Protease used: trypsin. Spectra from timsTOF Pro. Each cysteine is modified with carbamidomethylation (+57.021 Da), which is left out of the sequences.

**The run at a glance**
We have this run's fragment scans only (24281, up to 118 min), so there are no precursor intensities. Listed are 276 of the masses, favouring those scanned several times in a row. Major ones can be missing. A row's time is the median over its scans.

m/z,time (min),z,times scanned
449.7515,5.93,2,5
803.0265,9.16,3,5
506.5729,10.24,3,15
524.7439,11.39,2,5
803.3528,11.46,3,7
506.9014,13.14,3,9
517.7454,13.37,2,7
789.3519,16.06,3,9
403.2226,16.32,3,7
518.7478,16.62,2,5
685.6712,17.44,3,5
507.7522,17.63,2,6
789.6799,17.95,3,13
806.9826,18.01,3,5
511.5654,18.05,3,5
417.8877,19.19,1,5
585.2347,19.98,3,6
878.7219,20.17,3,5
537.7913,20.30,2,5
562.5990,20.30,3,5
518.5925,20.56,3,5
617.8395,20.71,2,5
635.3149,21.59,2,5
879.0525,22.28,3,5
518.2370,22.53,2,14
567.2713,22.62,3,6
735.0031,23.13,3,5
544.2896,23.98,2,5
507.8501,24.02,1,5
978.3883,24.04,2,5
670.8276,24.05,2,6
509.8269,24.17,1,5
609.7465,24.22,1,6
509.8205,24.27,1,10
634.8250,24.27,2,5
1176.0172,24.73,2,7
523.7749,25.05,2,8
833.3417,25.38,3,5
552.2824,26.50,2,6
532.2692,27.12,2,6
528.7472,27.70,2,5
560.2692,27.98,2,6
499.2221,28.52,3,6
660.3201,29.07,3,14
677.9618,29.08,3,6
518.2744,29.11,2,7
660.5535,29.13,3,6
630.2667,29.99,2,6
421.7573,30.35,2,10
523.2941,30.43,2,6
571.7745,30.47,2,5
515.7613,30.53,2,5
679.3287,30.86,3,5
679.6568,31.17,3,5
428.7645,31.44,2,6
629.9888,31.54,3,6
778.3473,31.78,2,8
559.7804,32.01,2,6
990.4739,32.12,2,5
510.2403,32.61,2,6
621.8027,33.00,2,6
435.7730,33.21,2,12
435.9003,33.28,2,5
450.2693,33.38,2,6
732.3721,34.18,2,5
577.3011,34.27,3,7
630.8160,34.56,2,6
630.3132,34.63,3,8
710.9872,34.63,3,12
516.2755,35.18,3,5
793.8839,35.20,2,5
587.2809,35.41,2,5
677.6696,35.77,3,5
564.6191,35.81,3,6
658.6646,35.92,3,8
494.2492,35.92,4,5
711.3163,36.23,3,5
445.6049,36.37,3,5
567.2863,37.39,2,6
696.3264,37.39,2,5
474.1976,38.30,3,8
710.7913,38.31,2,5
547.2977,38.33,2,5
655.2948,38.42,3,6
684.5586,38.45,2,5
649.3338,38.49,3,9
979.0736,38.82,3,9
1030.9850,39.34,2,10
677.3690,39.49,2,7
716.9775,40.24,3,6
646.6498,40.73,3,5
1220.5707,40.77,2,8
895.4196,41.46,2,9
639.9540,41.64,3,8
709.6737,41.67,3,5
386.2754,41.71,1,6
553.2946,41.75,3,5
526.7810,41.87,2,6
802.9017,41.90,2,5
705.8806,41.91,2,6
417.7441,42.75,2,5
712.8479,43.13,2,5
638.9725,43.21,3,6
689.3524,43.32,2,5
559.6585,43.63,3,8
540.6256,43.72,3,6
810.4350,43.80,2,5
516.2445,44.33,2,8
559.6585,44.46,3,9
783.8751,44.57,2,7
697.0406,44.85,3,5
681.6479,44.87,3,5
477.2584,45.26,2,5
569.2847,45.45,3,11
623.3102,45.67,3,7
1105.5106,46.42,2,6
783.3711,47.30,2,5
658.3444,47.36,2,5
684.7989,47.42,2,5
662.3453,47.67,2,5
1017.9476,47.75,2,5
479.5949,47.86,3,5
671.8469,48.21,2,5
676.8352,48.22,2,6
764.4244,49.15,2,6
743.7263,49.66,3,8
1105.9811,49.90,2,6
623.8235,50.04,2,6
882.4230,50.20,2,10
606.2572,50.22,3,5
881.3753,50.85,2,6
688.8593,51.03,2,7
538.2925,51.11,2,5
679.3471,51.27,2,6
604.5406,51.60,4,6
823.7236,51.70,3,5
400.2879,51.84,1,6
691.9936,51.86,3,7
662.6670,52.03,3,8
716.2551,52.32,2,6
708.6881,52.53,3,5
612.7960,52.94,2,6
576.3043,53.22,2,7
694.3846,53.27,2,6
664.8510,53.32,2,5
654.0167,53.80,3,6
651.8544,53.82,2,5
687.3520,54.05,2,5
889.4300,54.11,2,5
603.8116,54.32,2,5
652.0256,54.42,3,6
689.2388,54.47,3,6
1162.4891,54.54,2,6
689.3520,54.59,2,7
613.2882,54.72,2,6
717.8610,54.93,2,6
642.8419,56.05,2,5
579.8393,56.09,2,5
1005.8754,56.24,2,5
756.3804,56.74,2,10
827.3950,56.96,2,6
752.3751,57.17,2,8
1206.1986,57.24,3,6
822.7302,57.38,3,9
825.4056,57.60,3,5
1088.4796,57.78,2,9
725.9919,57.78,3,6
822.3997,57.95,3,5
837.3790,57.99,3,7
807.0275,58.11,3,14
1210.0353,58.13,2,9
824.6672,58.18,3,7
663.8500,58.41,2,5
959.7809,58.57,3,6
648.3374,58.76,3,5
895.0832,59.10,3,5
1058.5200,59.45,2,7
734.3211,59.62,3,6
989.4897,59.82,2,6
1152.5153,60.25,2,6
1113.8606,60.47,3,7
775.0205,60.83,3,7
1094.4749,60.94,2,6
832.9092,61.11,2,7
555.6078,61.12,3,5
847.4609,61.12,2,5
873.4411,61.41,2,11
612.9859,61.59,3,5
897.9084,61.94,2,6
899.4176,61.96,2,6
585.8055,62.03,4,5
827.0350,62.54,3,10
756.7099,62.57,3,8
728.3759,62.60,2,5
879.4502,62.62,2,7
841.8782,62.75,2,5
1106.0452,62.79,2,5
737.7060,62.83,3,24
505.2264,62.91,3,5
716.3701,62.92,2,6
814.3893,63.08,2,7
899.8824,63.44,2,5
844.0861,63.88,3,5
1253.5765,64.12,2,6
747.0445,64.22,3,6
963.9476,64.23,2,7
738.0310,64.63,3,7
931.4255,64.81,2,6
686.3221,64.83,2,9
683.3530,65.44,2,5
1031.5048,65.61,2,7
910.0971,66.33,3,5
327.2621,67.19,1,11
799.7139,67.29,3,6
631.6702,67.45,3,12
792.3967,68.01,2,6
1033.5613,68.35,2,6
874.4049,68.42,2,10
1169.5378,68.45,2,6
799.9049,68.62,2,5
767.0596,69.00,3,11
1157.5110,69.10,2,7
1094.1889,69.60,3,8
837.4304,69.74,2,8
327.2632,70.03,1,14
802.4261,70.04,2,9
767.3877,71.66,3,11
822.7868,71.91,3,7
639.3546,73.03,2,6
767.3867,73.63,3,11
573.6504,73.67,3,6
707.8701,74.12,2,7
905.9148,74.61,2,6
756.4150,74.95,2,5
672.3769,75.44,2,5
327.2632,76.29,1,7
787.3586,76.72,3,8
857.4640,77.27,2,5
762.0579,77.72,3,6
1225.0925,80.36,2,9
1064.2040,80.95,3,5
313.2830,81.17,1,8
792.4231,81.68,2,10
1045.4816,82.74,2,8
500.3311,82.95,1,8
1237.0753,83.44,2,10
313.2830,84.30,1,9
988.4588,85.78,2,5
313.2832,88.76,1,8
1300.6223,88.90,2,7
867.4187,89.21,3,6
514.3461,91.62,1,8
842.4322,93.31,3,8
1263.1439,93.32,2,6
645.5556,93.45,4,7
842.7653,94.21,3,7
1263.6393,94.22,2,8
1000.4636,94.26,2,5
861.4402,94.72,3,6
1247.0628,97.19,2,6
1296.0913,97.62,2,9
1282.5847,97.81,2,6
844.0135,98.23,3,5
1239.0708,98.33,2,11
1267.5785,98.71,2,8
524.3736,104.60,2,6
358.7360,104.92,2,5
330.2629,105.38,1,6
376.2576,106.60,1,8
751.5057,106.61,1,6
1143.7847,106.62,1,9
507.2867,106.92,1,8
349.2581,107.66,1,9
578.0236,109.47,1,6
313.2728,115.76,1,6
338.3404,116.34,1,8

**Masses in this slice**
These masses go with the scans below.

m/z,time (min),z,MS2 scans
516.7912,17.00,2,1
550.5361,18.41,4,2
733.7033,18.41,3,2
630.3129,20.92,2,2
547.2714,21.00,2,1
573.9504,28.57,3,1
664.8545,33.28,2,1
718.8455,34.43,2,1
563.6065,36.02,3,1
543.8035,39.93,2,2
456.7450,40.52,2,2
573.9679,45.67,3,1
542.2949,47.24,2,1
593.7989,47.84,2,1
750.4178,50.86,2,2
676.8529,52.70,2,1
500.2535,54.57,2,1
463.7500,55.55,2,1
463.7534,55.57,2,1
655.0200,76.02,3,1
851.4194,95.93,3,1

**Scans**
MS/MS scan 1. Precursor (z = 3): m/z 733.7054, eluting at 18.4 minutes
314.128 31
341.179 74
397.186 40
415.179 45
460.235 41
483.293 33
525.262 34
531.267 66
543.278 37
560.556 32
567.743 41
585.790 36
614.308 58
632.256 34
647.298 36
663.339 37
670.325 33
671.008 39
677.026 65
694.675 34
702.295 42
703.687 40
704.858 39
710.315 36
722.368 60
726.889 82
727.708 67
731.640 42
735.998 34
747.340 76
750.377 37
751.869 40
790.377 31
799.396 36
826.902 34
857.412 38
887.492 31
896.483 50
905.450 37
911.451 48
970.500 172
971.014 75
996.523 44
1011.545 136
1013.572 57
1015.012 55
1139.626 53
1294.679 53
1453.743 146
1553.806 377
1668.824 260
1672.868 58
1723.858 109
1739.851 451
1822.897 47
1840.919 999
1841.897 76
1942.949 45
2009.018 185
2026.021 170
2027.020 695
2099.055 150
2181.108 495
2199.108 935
Peak labels:
ion	m/z
y5	483.29
y10	1011.55
y11	1139.63
y14^2	726.89
y15	1553.81
y16	1668.82
y17	1739.85
y18	1840.92
y19^2	970.50
y20	2027.02
b5	460.24
b6	531.27
b8	747.34
y9-H2O	896.48
y18-H2O	1822.90
y20-H2O	2009.02
b4-H2O	341.18
b12-H2O^2	585.79
prec-H2O^3	727.71
prec	2199.11
int TPSE	415.18
Likeliest peptide: TASVTADTPSEKPESSKPAAPK (0.90)

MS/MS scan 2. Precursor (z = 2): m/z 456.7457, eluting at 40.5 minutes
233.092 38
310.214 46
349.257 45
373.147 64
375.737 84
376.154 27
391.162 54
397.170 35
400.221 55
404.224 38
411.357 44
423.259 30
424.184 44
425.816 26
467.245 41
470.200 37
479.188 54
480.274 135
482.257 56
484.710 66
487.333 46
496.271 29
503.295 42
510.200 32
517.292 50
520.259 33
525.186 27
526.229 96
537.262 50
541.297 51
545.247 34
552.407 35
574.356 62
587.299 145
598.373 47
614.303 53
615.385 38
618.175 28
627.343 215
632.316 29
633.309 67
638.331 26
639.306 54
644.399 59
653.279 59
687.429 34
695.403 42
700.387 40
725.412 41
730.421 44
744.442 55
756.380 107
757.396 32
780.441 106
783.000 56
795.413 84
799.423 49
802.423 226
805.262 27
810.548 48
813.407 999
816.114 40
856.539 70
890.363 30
Peak labels:
ion	m/z
y3	423.26
y4	480.27
y5	627.34
y6	756.38
y7	813.41
b6	653.28
y7-H2O	795.41
Likeliest peptide: VGEFGYLK (0.99)

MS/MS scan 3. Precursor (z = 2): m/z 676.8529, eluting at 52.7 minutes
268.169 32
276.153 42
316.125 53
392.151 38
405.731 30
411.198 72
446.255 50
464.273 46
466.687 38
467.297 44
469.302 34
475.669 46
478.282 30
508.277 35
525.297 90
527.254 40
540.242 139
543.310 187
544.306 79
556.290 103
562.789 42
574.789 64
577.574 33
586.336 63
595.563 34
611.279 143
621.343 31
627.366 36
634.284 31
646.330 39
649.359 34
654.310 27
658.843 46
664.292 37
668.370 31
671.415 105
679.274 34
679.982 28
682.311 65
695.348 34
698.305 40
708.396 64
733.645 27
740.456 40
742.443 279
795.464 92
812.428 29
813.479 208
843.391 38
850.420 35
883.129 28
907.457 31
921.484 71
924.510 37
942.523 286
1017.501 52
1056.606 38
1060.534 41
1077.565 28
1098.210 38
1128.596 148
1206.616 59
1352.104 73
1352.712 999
Peak labels:
ion	m/z
y2	276.15
y4	446.26
y5	543.31
y6	671.42
y7	742.44
y8	813.48
y9	942.52
y10	1128.60
y11^2	621.34
b3	411.20
b4	540.24
b5	611.28
b6	682.31
b8	907.46
b10	1077.57
b11	1206.62
y5-H2O	525.30
y8-H2O	795.46
y9-H2O	924.51
y10-NH3^2	556.29
b6-H2O	664.29
b10-NH3	1060.53
prec	1352.71
int WE	316.13
Likeliest peptide: [-17.0265]-QLWEAAKPAVEK (0.90)

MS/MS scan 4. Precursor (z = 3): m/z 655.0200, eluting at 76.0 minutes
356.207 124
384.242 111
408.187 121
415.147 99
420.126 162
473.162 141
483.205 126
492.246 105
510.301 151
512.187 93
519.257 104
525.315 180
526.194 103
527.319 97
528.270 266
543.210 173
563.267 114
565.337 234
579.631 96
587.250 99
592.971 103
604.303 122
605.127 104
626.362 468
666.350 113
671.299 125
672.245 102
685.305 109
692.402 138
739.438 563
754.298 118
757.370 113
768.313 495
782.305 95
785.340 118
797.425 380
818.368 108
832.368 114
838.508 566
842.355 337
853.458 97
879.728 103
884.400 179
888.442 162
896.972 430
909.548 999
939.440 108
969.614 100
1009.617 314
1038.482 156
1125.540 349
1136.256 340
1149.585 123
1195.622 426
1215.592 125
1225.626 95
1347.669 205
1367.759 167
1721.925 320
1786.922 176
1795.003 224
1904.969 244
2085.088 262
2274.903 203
Peak labels:
ion	m/z
y5	525.32
y6	626.36
y7	739.44
y8	838.51
y9	909.55
y16^2	797.43
y17	1721.93
y18^2	896.97
b9	842.36
b12	1125.54
Likeliest peptide: AVAQGGNDELVAVITAAVHK (0.90)

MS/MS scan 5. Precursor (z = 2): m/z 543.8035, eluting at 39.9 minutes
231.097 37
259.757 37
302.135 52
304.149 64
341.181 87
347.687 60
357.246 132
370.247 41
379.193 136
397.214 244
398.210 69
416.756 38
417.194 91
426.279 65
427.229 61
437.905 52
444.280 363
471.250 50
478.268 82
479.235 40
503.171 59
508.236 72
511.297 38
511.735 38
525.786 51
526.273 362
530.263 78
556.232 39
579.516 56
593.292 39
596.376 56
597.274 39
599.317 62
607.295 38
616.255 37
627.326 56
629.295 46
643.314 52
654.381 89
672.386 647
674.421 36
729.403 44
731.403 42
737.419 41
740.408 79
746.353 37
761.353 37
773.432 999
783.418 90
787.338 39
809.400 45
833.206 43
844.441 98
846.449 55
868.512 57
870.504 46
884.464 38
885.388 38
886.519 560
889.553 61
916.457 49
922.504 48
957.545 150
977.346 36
Peak labels:
ion	m/z
y3	357.25
y4	444.28
y6	672.39
y7	773.43
y8	886.52
y9	957.55
b6	643.31
y6-H2O	654.38
y8-H2O	868.51
b8-H2O	809.40
int TE	231.10
int TEVS	417.19
Likeliest peptide: EAITEVSPIK (0.99)

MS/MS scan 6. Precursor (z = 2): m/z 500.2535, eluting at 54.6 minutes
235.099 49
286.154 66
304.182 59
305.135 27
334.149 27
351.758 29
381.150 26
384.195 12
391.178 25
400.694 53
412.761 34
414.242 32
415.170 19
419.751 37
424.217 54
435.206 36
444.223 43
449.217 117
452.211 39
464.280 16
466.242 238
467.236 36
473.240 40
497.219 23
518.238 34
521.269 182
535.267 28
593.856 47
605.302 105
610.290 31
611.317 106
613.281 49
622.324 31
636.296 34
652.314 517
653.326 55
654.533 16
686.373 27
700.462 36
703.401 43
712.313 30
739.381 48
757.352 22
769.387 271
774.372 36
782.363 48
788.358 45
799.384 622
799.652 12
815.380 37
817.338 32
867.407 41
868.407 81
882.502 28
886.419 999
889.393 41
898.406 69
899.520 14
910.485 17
Peak labels:
ion	m/z
y4	466.24
y5	652.31
y6	799.38
y7	886.42
y3-NH3	286.15
y4-NH3	449.22
y6-NH3	782.36
y7-H2O	868.41
y7-NH3^2	435.21
int FWY	497.22
Likeliest peptide: ISFWYGAR (0.85)

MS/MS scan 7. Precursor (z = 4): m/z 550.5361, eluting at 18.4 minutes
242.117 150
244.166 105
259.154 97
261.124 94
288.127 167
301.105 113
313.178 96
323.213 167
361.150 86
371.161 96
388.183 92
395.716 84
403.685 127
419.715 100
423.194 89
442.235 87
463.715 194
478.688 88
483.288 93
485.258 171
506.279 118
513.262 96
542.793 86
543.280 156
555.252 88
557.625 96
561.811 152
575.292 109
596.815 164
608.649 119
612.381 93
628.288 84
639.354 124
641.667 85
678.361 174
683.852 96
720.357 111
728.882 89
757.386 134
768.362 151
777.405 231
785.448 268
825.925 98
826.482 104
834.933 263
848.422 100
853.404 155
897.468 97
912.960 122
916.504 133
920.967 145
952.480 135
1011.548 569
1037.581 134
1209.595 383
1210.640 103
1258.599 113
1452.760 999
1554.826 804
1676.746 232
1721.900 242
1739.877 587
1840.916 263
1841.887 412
The same neutral mass as scan 1, in a different charge state and at about the same time. Recurring here: scan 1's y5, y10, y17 and y18.
Peak labels:
ion	m/z
y2	244.17
y5	483.29
y8	785.45
y10	1011.55
y10^2	506.28
y13^2	678.36
y14	1452.76
y15^2	777.41
y16^2	834.93
y17	1739.88
y18	1840.92
y18^2	920.97
y9-NH3	897.47
y11-NH3^2	561.81
y16-H2O^2	825.93
y17-H2O	1721.90
b3-H2O	242.12
b5-H2O	442.24
b6-H2O	513.26
b7-H2O	628.29
Likeliest peptide: TASVTADTPSEKPESSKPAAPK (0.90)

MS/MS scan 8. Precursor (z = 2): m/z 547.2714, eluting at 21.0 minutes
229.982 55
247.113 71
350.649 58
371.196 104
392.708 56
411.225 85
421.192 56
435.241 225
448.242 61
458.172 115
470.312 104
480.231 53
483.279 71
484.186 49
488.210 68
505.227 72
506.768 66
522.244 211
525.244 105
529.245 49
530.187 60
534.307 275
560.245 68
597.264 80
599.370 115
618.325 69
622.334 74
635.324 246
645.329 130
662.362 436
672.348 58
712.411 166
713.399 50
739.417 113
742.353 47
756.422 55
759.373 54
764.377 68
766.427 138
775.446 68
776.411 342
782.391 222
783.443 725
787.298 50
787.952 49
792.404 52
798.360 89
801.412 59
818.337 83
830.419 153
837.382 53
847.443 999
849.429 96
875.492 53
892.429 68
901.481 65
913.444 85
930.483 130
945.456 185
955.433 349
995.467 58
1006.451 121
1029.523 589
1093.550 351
Peak labels:
ion	m/z
y3	435.24
y4	534.31
y5	662.36
y6	776.41
y7	847.44
b2	247.11
b5	560.25
y4-CH4SO	470.31
y5-NH3	645.33
y6-CH4SO	712.41
y6-NH3	759.37
y7-CH4SO	783.44
y7-NH3	830.42
y8-CH4SO	930.48
b7-CH4SO	742.35
prec	1093.55
Likeliest peptide: VM[+15.9949]ANQVM[+15.9949]LR (0.99)

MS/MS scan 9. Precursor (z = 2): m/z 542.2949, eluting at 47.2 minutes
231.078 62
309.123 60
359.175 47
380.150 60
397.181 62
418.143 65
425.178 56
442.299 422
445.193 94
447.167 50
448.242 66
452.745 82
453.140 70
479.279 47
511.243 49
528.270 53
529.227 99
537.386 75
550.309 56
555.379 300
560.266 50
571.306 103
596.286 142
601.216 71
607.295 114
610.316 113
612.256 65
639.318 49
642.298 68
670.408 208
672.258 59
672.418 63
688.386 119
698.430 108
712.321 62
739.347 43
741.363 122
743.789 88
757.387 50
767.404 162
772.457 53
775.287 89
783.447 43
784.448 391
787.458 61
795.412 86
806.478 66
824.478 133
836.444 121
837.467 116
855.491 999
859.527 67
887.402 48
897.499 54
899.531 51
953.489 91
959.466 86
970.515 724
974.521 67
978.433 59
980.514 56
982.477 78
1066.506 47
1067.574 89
Peak labels:
ion	m/z
y4	442.30
y5	555.38
y6	670.41
y7	784.45
y8	855.49
y9	970.52
b5	529.23
b6	642.30
b7	739.35
y8-H2O	837.47
y9-NH3	953.49
Likeliest peptide: IDANDLPVVK (0.90)

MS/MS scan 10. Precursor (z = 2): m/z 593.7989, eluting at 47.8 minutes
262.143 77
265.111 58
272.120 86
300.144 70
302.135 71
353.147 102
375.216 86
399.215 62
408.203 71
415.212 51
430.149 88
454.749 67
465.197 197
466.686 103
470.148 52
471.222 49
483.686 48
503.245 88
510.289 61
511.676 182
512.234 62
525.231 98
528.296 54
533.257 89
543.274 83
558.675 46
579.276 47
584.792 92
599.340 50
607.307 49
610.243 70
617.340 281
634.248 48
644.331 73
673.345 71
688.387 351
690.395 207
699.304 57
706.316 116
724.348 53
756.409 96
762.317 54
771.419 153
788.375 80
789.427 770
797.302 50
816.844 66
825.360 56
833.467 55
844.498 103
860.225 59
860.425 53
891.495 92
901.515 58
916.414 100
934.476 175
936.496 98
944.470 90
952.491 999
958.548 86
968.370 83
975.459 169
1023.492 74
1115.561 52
Peak labels:
ion	m/z
y2	262.14
y5	617.34
y6	688.39
y7	789.43
y8	952.49
y9	1115.56
b6	699.30
y5-H2O	599.34
y7-H2O	771.42
y8-H2O	934.48
prec-H2O^2	584.79
int TAE	302.14
int YTAE	465.20
Likeliest peptide: AYYTAELLDK (0.99)

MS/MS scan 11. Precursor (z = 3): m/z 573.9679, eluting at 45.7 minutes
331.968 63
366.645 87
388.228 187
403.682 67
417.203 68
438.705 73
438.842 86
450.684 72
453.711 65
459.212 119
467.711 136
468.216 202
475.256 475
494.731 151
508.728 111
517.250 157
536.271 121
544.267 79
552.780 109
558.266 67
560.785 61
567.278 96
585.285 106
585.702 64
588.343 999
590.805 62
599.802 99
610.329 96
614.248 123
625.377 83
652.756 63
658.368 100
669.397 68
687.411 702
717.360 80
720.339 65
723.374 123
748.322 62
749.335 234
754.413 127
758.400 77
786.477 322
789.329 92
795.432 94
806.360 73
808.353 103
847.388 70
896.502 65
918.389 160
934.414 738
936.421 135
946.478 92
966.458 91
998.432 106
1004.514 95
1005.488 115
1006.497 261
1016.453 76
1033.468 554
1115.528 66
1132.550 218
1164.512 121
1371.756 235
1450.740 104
Peak labels:
ion	m/z
y4	388.23
y5	475.26
y6	588.34
y7	687.41
y8	786.48
b5	749.34
b6	806.36
b6^2	403.68
b7	934.41
b7^2	467.71
b8	1033.47
b8^2	517.25
b9	1132.55
y7-H2O	669.40
y14-H2O^2	758.40
b6-NH3	789.33
b8-NH3	1016.45
b8-NH3^2	508.73
b9-NH3	1115.53
b9-NH3^2	558.27
a8	1005.49
Likeliest peptide: WYRQN[+0.9840]GQVVLSGVGR (0.90) / WYRQ[+0.9840]NGQVVLSGVGR (0.10)
Localization is not certain.

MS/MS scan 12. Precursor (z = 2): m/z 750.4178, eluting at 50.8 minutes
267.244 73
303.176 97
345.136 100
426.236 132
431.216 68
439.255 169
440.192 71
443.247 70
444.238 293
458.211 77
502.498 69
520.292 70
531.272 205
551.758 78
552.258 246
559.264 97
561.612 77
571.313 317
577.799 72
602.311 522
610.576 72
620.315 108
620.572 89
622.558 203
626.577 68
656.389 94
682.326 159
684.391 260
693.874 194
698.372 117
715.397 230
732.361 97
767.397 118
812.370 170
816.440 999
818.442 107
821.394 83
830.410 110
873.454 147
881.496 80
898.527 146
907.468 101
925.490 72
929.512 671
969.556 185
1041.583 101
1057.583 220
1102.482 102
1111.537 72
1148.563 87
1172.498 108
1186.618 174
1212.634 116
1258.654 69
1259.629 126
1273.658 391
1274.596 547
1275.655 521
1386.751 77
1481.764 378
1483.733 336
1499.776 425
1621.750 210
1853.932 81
Peak labels:
ion	m/z
y4	444.24
y5	531.27
y6	602.31
y7	715.40
y8	816.44
y9	929.51
y10	1057.58
y11	1186.62
y12	1273.66
y13	1386.75
y13^2	693.87
b4	443.25
b5	571.31
b6	684.39
b8	898.53
b9	969.56
y4-H2O	426.24
y7-NH3	698.37
y10-H2O^2	520.29
b8-NH3	881.50
int SEQ	345.14
Likeliest peptide: IISEQITLASPAEK (0.99)

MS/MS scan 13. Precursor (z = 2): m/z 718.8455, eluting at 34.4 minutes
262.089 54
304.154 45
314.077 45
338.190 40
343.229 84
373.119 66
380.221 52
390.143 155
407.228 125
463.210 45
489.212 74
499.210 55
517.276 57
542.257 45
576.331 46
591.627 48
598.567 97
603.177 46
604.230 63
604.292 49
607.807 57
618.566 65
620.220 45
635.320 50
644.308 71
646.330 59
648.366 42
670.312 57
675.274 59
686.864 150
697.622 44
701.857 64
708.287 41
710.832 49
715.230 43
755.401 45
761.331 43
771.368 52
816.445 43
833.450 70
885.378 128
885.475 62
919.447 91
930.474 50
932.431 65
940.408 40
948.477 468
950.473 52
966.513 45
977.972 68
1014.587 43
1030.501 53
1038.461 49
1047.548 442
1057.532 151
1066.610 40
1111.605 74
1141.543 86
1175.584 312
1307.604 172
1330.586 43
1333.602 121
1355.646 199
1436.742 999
Peak labels:
ion	m/z
y3	407.23
y5	648.37
y7	833.45
y8	948.48
y9	1047.55
y10	1175.58
b2	262.09
b3	390.14
b4	489.21
b5	604.23
y4-H2O	517.28
y8-H2O	930.47
y9-NH3	1030.50
y10-CH4SO	1111.61
b3-NH3	373.12
b8-NH3	885.38
Likeliest peptide: NM[+15.9949]QVDNALQLM[+15.9949]K (0.99)

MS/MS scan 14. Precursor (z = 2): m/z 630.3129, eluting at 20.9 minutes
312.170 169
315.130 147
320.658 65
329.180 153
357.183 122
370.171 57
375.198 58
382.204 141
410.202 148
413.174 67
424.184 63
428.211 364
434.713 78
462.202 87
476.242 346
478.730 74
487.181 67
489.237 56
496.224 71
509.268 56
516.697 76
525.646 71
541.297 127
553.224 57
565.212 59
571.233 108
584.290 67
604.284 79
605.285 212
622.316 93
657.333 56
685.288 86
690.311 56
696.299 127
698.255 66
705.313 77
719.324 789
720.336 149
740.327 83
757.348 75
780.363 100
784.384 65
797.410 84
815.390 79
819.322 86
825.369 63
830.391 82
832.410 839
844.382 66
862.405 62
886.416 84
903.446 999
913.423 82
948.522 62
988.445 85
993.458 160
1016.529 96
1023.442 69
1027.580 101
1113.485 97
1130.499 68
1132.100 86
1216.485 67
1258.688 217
Peak labels:
ion	m/z
y3	375.20
y4	476.24
y5	605.29
y6	719.32
y7	832.41
y8	903.45
y9	1016.53
b5	428.21
b6	541.30
b8	784.38
y3-H2O	357.18
y7-NH3	815.39
y8-NH3	886.42
b5-H2O	410.20
Likeliest peptide: AGDLALNETNNK (0.99)

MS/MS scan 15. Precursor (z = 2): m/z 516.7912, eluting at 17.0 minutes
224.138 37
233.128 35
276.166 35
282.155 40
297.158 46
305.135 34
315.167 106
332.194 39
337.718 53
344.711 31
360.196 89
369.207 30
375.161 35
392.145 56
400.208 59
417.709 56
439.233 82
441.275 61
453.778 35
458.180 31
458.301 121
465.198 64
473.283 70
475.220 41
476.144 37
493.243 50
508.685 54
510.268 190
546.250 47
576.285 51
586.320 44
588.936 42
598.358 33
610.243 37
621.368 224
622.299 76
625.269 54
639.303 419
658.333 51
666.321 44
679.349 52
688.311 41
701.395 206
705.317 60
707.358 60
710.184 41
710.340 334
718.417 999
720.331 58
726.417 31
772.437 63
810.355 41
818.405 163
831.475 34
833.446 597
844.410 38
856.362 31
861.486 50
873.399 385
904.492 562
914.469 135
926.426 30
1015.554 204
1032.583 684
Peak labels:
ion	m/z
y4	458.30
y5	621.37
y6	718.42
y7	833.45
y8	904.49
b3	315.17
y4-NH3	441.28
y6-NH3	701.40
b3-H2O	297.16
prec	1032.58
Likeliest peptide: KADPYVIAR (0.99)

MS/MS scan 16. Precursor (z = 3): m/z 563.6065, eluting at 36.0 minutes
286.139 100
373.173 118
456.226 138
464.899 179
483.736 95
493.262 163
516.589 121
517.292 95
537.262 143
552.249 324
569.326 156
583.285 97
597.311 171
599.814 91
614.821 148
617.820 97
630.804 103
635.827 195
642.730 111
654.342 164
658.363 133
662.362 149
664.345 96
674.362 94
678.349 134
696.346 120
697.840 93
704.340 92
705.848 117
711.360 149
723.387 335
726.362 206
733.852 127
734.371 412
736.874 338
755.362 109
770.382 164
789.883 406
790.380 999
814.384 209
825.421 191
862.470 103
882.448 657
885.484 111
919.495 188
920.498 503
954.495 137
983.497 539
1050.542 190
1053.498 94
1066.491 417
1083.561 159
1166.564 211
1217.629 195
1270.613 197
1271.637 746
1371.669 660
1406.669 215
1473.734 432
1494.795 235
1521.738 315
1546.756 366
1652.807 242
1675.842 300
Peak labels: no assignments
Likeliest peptide: no peptide assigned

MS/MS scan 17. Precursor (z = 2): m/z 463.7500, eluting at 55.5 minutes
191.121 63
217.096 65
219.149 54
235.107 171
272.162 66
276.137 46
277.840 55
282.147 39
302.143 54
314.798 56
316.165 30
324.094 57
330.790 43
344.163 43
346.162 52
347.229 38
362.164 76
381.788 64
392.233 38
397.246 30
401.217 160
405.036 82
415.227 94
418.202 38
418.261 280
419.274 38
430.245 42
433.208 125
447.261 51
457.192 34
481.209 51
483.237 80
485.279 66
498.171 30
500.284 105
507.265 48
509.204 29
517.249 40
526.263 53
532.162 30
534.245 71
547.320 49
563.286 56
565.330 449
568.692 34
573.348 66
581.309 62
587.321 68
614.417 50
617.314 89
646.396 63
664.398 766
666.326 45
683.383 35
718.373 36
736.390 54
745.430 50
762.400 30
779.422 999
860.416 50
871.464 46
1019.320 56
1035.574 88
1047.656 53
Peak labels:
ion	m/z
y3	347.23
y4	418.26
y5	565.33
y6	664.40
y7	779.42
b3	362.16
y5-H2O	547.32
y6-H2O	646.40
y7-NH3	762.40
b3-H2O	344.16
a2	235.11
Likeliest peptide: FDVFATVK (0.99)

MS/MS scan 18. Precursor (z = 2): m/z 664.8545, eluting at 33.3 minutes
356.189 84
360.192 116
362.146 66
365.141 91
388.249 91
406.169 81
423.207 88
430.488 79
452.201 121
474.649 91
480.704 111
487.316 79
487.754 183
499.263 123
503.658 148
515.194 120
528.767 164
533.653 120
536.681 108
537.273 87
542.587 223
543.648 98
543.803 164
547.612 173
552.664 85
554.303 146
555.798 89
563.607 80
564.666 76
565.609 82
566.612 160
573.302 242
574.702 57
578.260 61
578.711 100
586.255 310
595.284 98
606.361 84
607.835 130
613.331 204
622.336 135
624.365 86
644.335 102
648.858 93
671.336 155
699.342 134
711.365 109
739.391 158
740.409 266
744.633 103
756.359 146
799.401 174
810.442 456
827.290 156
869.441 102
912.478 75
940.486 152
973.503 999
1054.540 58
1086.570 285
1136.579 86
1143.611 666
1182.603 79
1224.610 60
Peak labels:
ion	m/z
y4	388.25
y5	487.32
y8	810.44
y9	973.50
y10	1086.57
y10^2	543.80
y11	1143.61
y12^2	607.84
b4	356.19
b10	1054.54
b12	1182.60
Likeliest peptide: NAGLYADHVLAGK (0.99)

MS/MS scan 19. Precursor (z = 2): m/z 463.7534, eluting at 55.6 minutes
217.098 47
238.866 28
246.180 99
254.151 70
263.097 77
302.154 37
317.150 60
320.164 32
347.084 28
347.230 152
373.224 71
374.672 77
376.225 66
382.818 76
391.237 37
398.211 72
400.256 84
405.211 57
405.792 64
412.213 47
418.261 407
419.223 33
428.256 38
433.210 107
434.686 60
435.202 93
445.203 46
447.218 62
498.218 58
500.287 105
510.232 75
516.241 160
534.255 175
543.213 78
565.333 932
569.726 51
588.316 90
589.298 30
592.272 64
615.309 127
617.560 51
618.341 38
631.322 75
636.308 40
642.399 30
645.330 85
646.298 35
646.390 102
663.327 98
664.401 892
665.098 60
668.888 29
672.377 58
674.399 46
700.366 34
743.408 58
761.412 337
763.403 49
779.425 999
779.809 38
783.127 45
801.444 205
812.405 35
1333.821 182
Same precursor as scan 17 and at about the same time. The peaks in common include that scan's y3, y4, y5, y6 and y7.
Peak labels:
ion	m/z
y2	246.18
y3	347.23
y4	418.26
y5	565.33
y6	664.40
y7	779.43
y4-H2O	400.26
y6-H2O	646.39
y7-H2O	761.41
int DVFA	433.21
Likeliest peptide: FDVFATVK (0.99)

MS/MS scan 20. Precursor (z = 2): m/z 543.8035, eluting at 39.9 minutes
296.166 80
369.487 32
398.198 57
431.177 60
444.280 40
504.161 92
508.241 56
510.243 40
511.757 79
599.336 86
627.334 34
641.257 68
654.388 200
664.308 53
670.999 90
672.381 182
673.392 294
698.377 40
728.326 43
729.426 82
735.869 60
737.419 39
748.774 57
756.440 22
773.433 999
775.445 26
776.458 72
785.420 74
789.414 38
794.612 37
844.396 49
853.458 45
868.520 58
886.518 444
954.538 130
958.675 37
The same precursor as scan 5 and at about the same time. The peaks in common include that scan's y4, y6, y7 and y8.
Peak labels:
ion	m/z
y4	444.28
y6	672.38
y7	773.43
y8	886.52
y6-H2O	654.39
y8-H2O	868.52
b3-H2O	296.17
Likeliest peptide: EAITEVSPIK (0.90)

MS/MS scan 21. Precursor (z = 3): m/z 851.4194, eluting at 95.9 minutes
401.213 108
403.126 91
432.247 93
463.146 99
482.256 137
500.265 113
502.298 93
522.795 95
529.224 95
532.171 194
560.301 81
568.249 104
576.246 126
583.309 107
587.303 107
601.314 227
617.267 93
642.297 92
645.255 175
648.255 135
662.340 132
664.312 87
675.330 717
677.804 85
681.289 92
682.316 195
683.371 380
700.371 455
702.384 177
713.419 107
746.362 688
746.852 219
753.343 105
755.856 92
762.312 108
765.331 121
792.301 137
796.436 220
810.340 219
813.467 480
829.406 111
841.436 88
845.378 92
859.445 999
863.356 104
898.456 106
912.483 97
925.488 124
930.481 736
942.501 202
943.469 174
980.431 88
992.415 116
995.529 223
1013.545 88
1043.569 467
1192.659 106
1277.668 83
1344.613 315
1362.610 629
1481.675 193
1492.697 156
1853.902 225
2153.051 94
Peak labels:
ion	m/z
y4	432.25
y5	560.30
y6	675.33
y7	746.36
y8	859.45
y9	930.48
y10	1043.57
y12	1277.67
b5	500.27
b6	601.31
b8	813.47
b9	942.50
b10	1013.55
y8-H2O	841.44
y9-H2O	912.48
y11-NH3^2	587.30
b5-H2O	482.26
b6-H2O	583.31
b10-H2O	995.53
b13-H2O	1344.61
int EAM[+15.9949]D	463.15
Likeliest peptide: LGTEVTVLEAM[+15.9949]DSFLALADQDVAK (0.99)

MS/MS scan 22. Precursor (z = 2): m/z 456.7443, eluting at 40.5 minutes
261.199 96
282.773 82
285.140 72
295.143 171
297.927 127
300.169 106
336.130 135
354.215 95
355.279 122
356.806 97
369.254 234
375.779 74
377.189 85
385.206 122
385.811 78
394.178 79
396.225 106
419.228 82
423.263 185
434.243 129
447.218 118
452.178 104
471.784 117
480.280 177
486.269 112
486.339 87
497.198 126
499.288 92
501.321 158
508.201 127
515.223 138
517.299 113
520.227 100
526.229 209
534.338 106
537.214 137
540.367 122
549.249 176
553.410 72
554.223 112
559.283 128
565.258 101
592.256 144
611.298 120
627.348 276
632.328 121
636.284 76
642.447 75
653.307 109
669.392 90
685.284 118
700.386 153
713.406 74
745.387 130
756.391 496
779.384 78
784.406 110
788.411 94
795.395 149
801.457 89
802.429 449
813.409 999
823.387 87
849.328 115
Same precursor as scan 2 and at about the same time. Recurring here: that scan's y3, y4, y5, y6 and y7.
Peak labels:
ion	m/z
y3	423.26
y4	480.28
y5	627.35
y6	756.39
y7	813.41
y7-H2O	795.40
int EFGY	497.20
Likeliest peptide: VGEFGYLK (0.98)

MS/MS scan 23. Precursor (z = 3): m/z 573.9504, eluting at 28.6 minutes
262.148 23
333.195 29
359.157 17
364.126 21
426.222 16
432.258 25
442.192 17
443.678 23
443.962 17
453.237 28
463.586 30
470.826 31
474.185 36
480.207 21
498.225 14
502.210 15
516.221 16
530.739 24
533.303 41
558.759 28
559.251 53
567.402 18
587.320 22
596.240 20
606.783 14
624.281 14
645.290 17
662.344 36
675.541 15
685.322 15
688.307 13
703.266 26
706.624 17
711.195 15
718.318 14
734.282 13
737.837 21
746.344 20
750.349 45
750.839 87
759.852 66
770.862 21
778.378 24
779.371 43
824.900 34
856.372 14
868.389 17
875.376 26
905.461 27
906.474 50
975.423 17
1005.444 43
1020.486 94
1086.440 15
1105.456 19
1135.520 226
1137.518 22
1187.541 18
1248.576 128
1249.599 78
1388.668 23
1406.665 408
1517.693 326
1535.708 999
Peak labels:
ion	m/z
y2	262.15
y4	432.26
y5	533.30
y6	662.34
y8	905.46
y8^2	453.24
y9	1020.49
y10	1135.52
y13	1406.67
y14	1535.71
y15^2	824.90
b11	1187.54
y10-H2O^2	559.25
y13-H2O	1388.67
y14-H2O	1517.69
y14-NH3^2	759.85
b13-H2O^2	685.32
int DDK	359.16
Likeliest peptide: AIEGTLDDKDETVASR (0.99)

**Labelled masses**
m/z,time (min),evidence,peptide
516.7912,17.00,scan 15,KADPYVIAR
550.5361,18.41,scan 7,TASVTADTPSEKPESSKPAAPK
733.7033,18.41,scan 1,TASVTADTPSEKPESSKPAAPK
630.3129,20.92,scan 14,AGDLALNETNNK
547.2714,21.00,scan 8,VM[+15.9949]ANQVM[+15.9949]LR
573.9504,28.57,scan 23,AIEGTLDDKDETVASR
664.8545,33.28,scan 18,NAGLYADHVLAGK
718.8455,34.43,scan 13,NM[+15.9949]QVDNALQLM[+15.9949]K
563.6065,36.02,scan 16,unassigned
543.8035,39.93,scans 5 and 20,EAITEVSPIK
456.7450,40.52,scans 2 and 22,VGEFGYLK
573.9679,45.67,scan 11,WYRQN[+0.9840]GQVVLSGVGR (site uncertain)
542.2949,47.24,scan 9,IDANDLPVVK
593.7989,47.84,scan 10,AYYTAELLDK
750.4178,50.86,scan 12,IISEQITLASPAEK
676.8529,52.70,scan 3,[-17.0265]-QLWEAAKPAVEK
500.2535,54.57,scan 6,ISFWYGAR
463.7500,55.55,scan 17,FDVFATVK
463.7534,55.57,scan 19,FDVFATVK
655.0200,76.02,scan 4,AVAQGGNDELVAVITAAVHK
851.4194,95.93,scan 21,LGTEVTVLEAM[+15.9949]DSFLALADQDVAK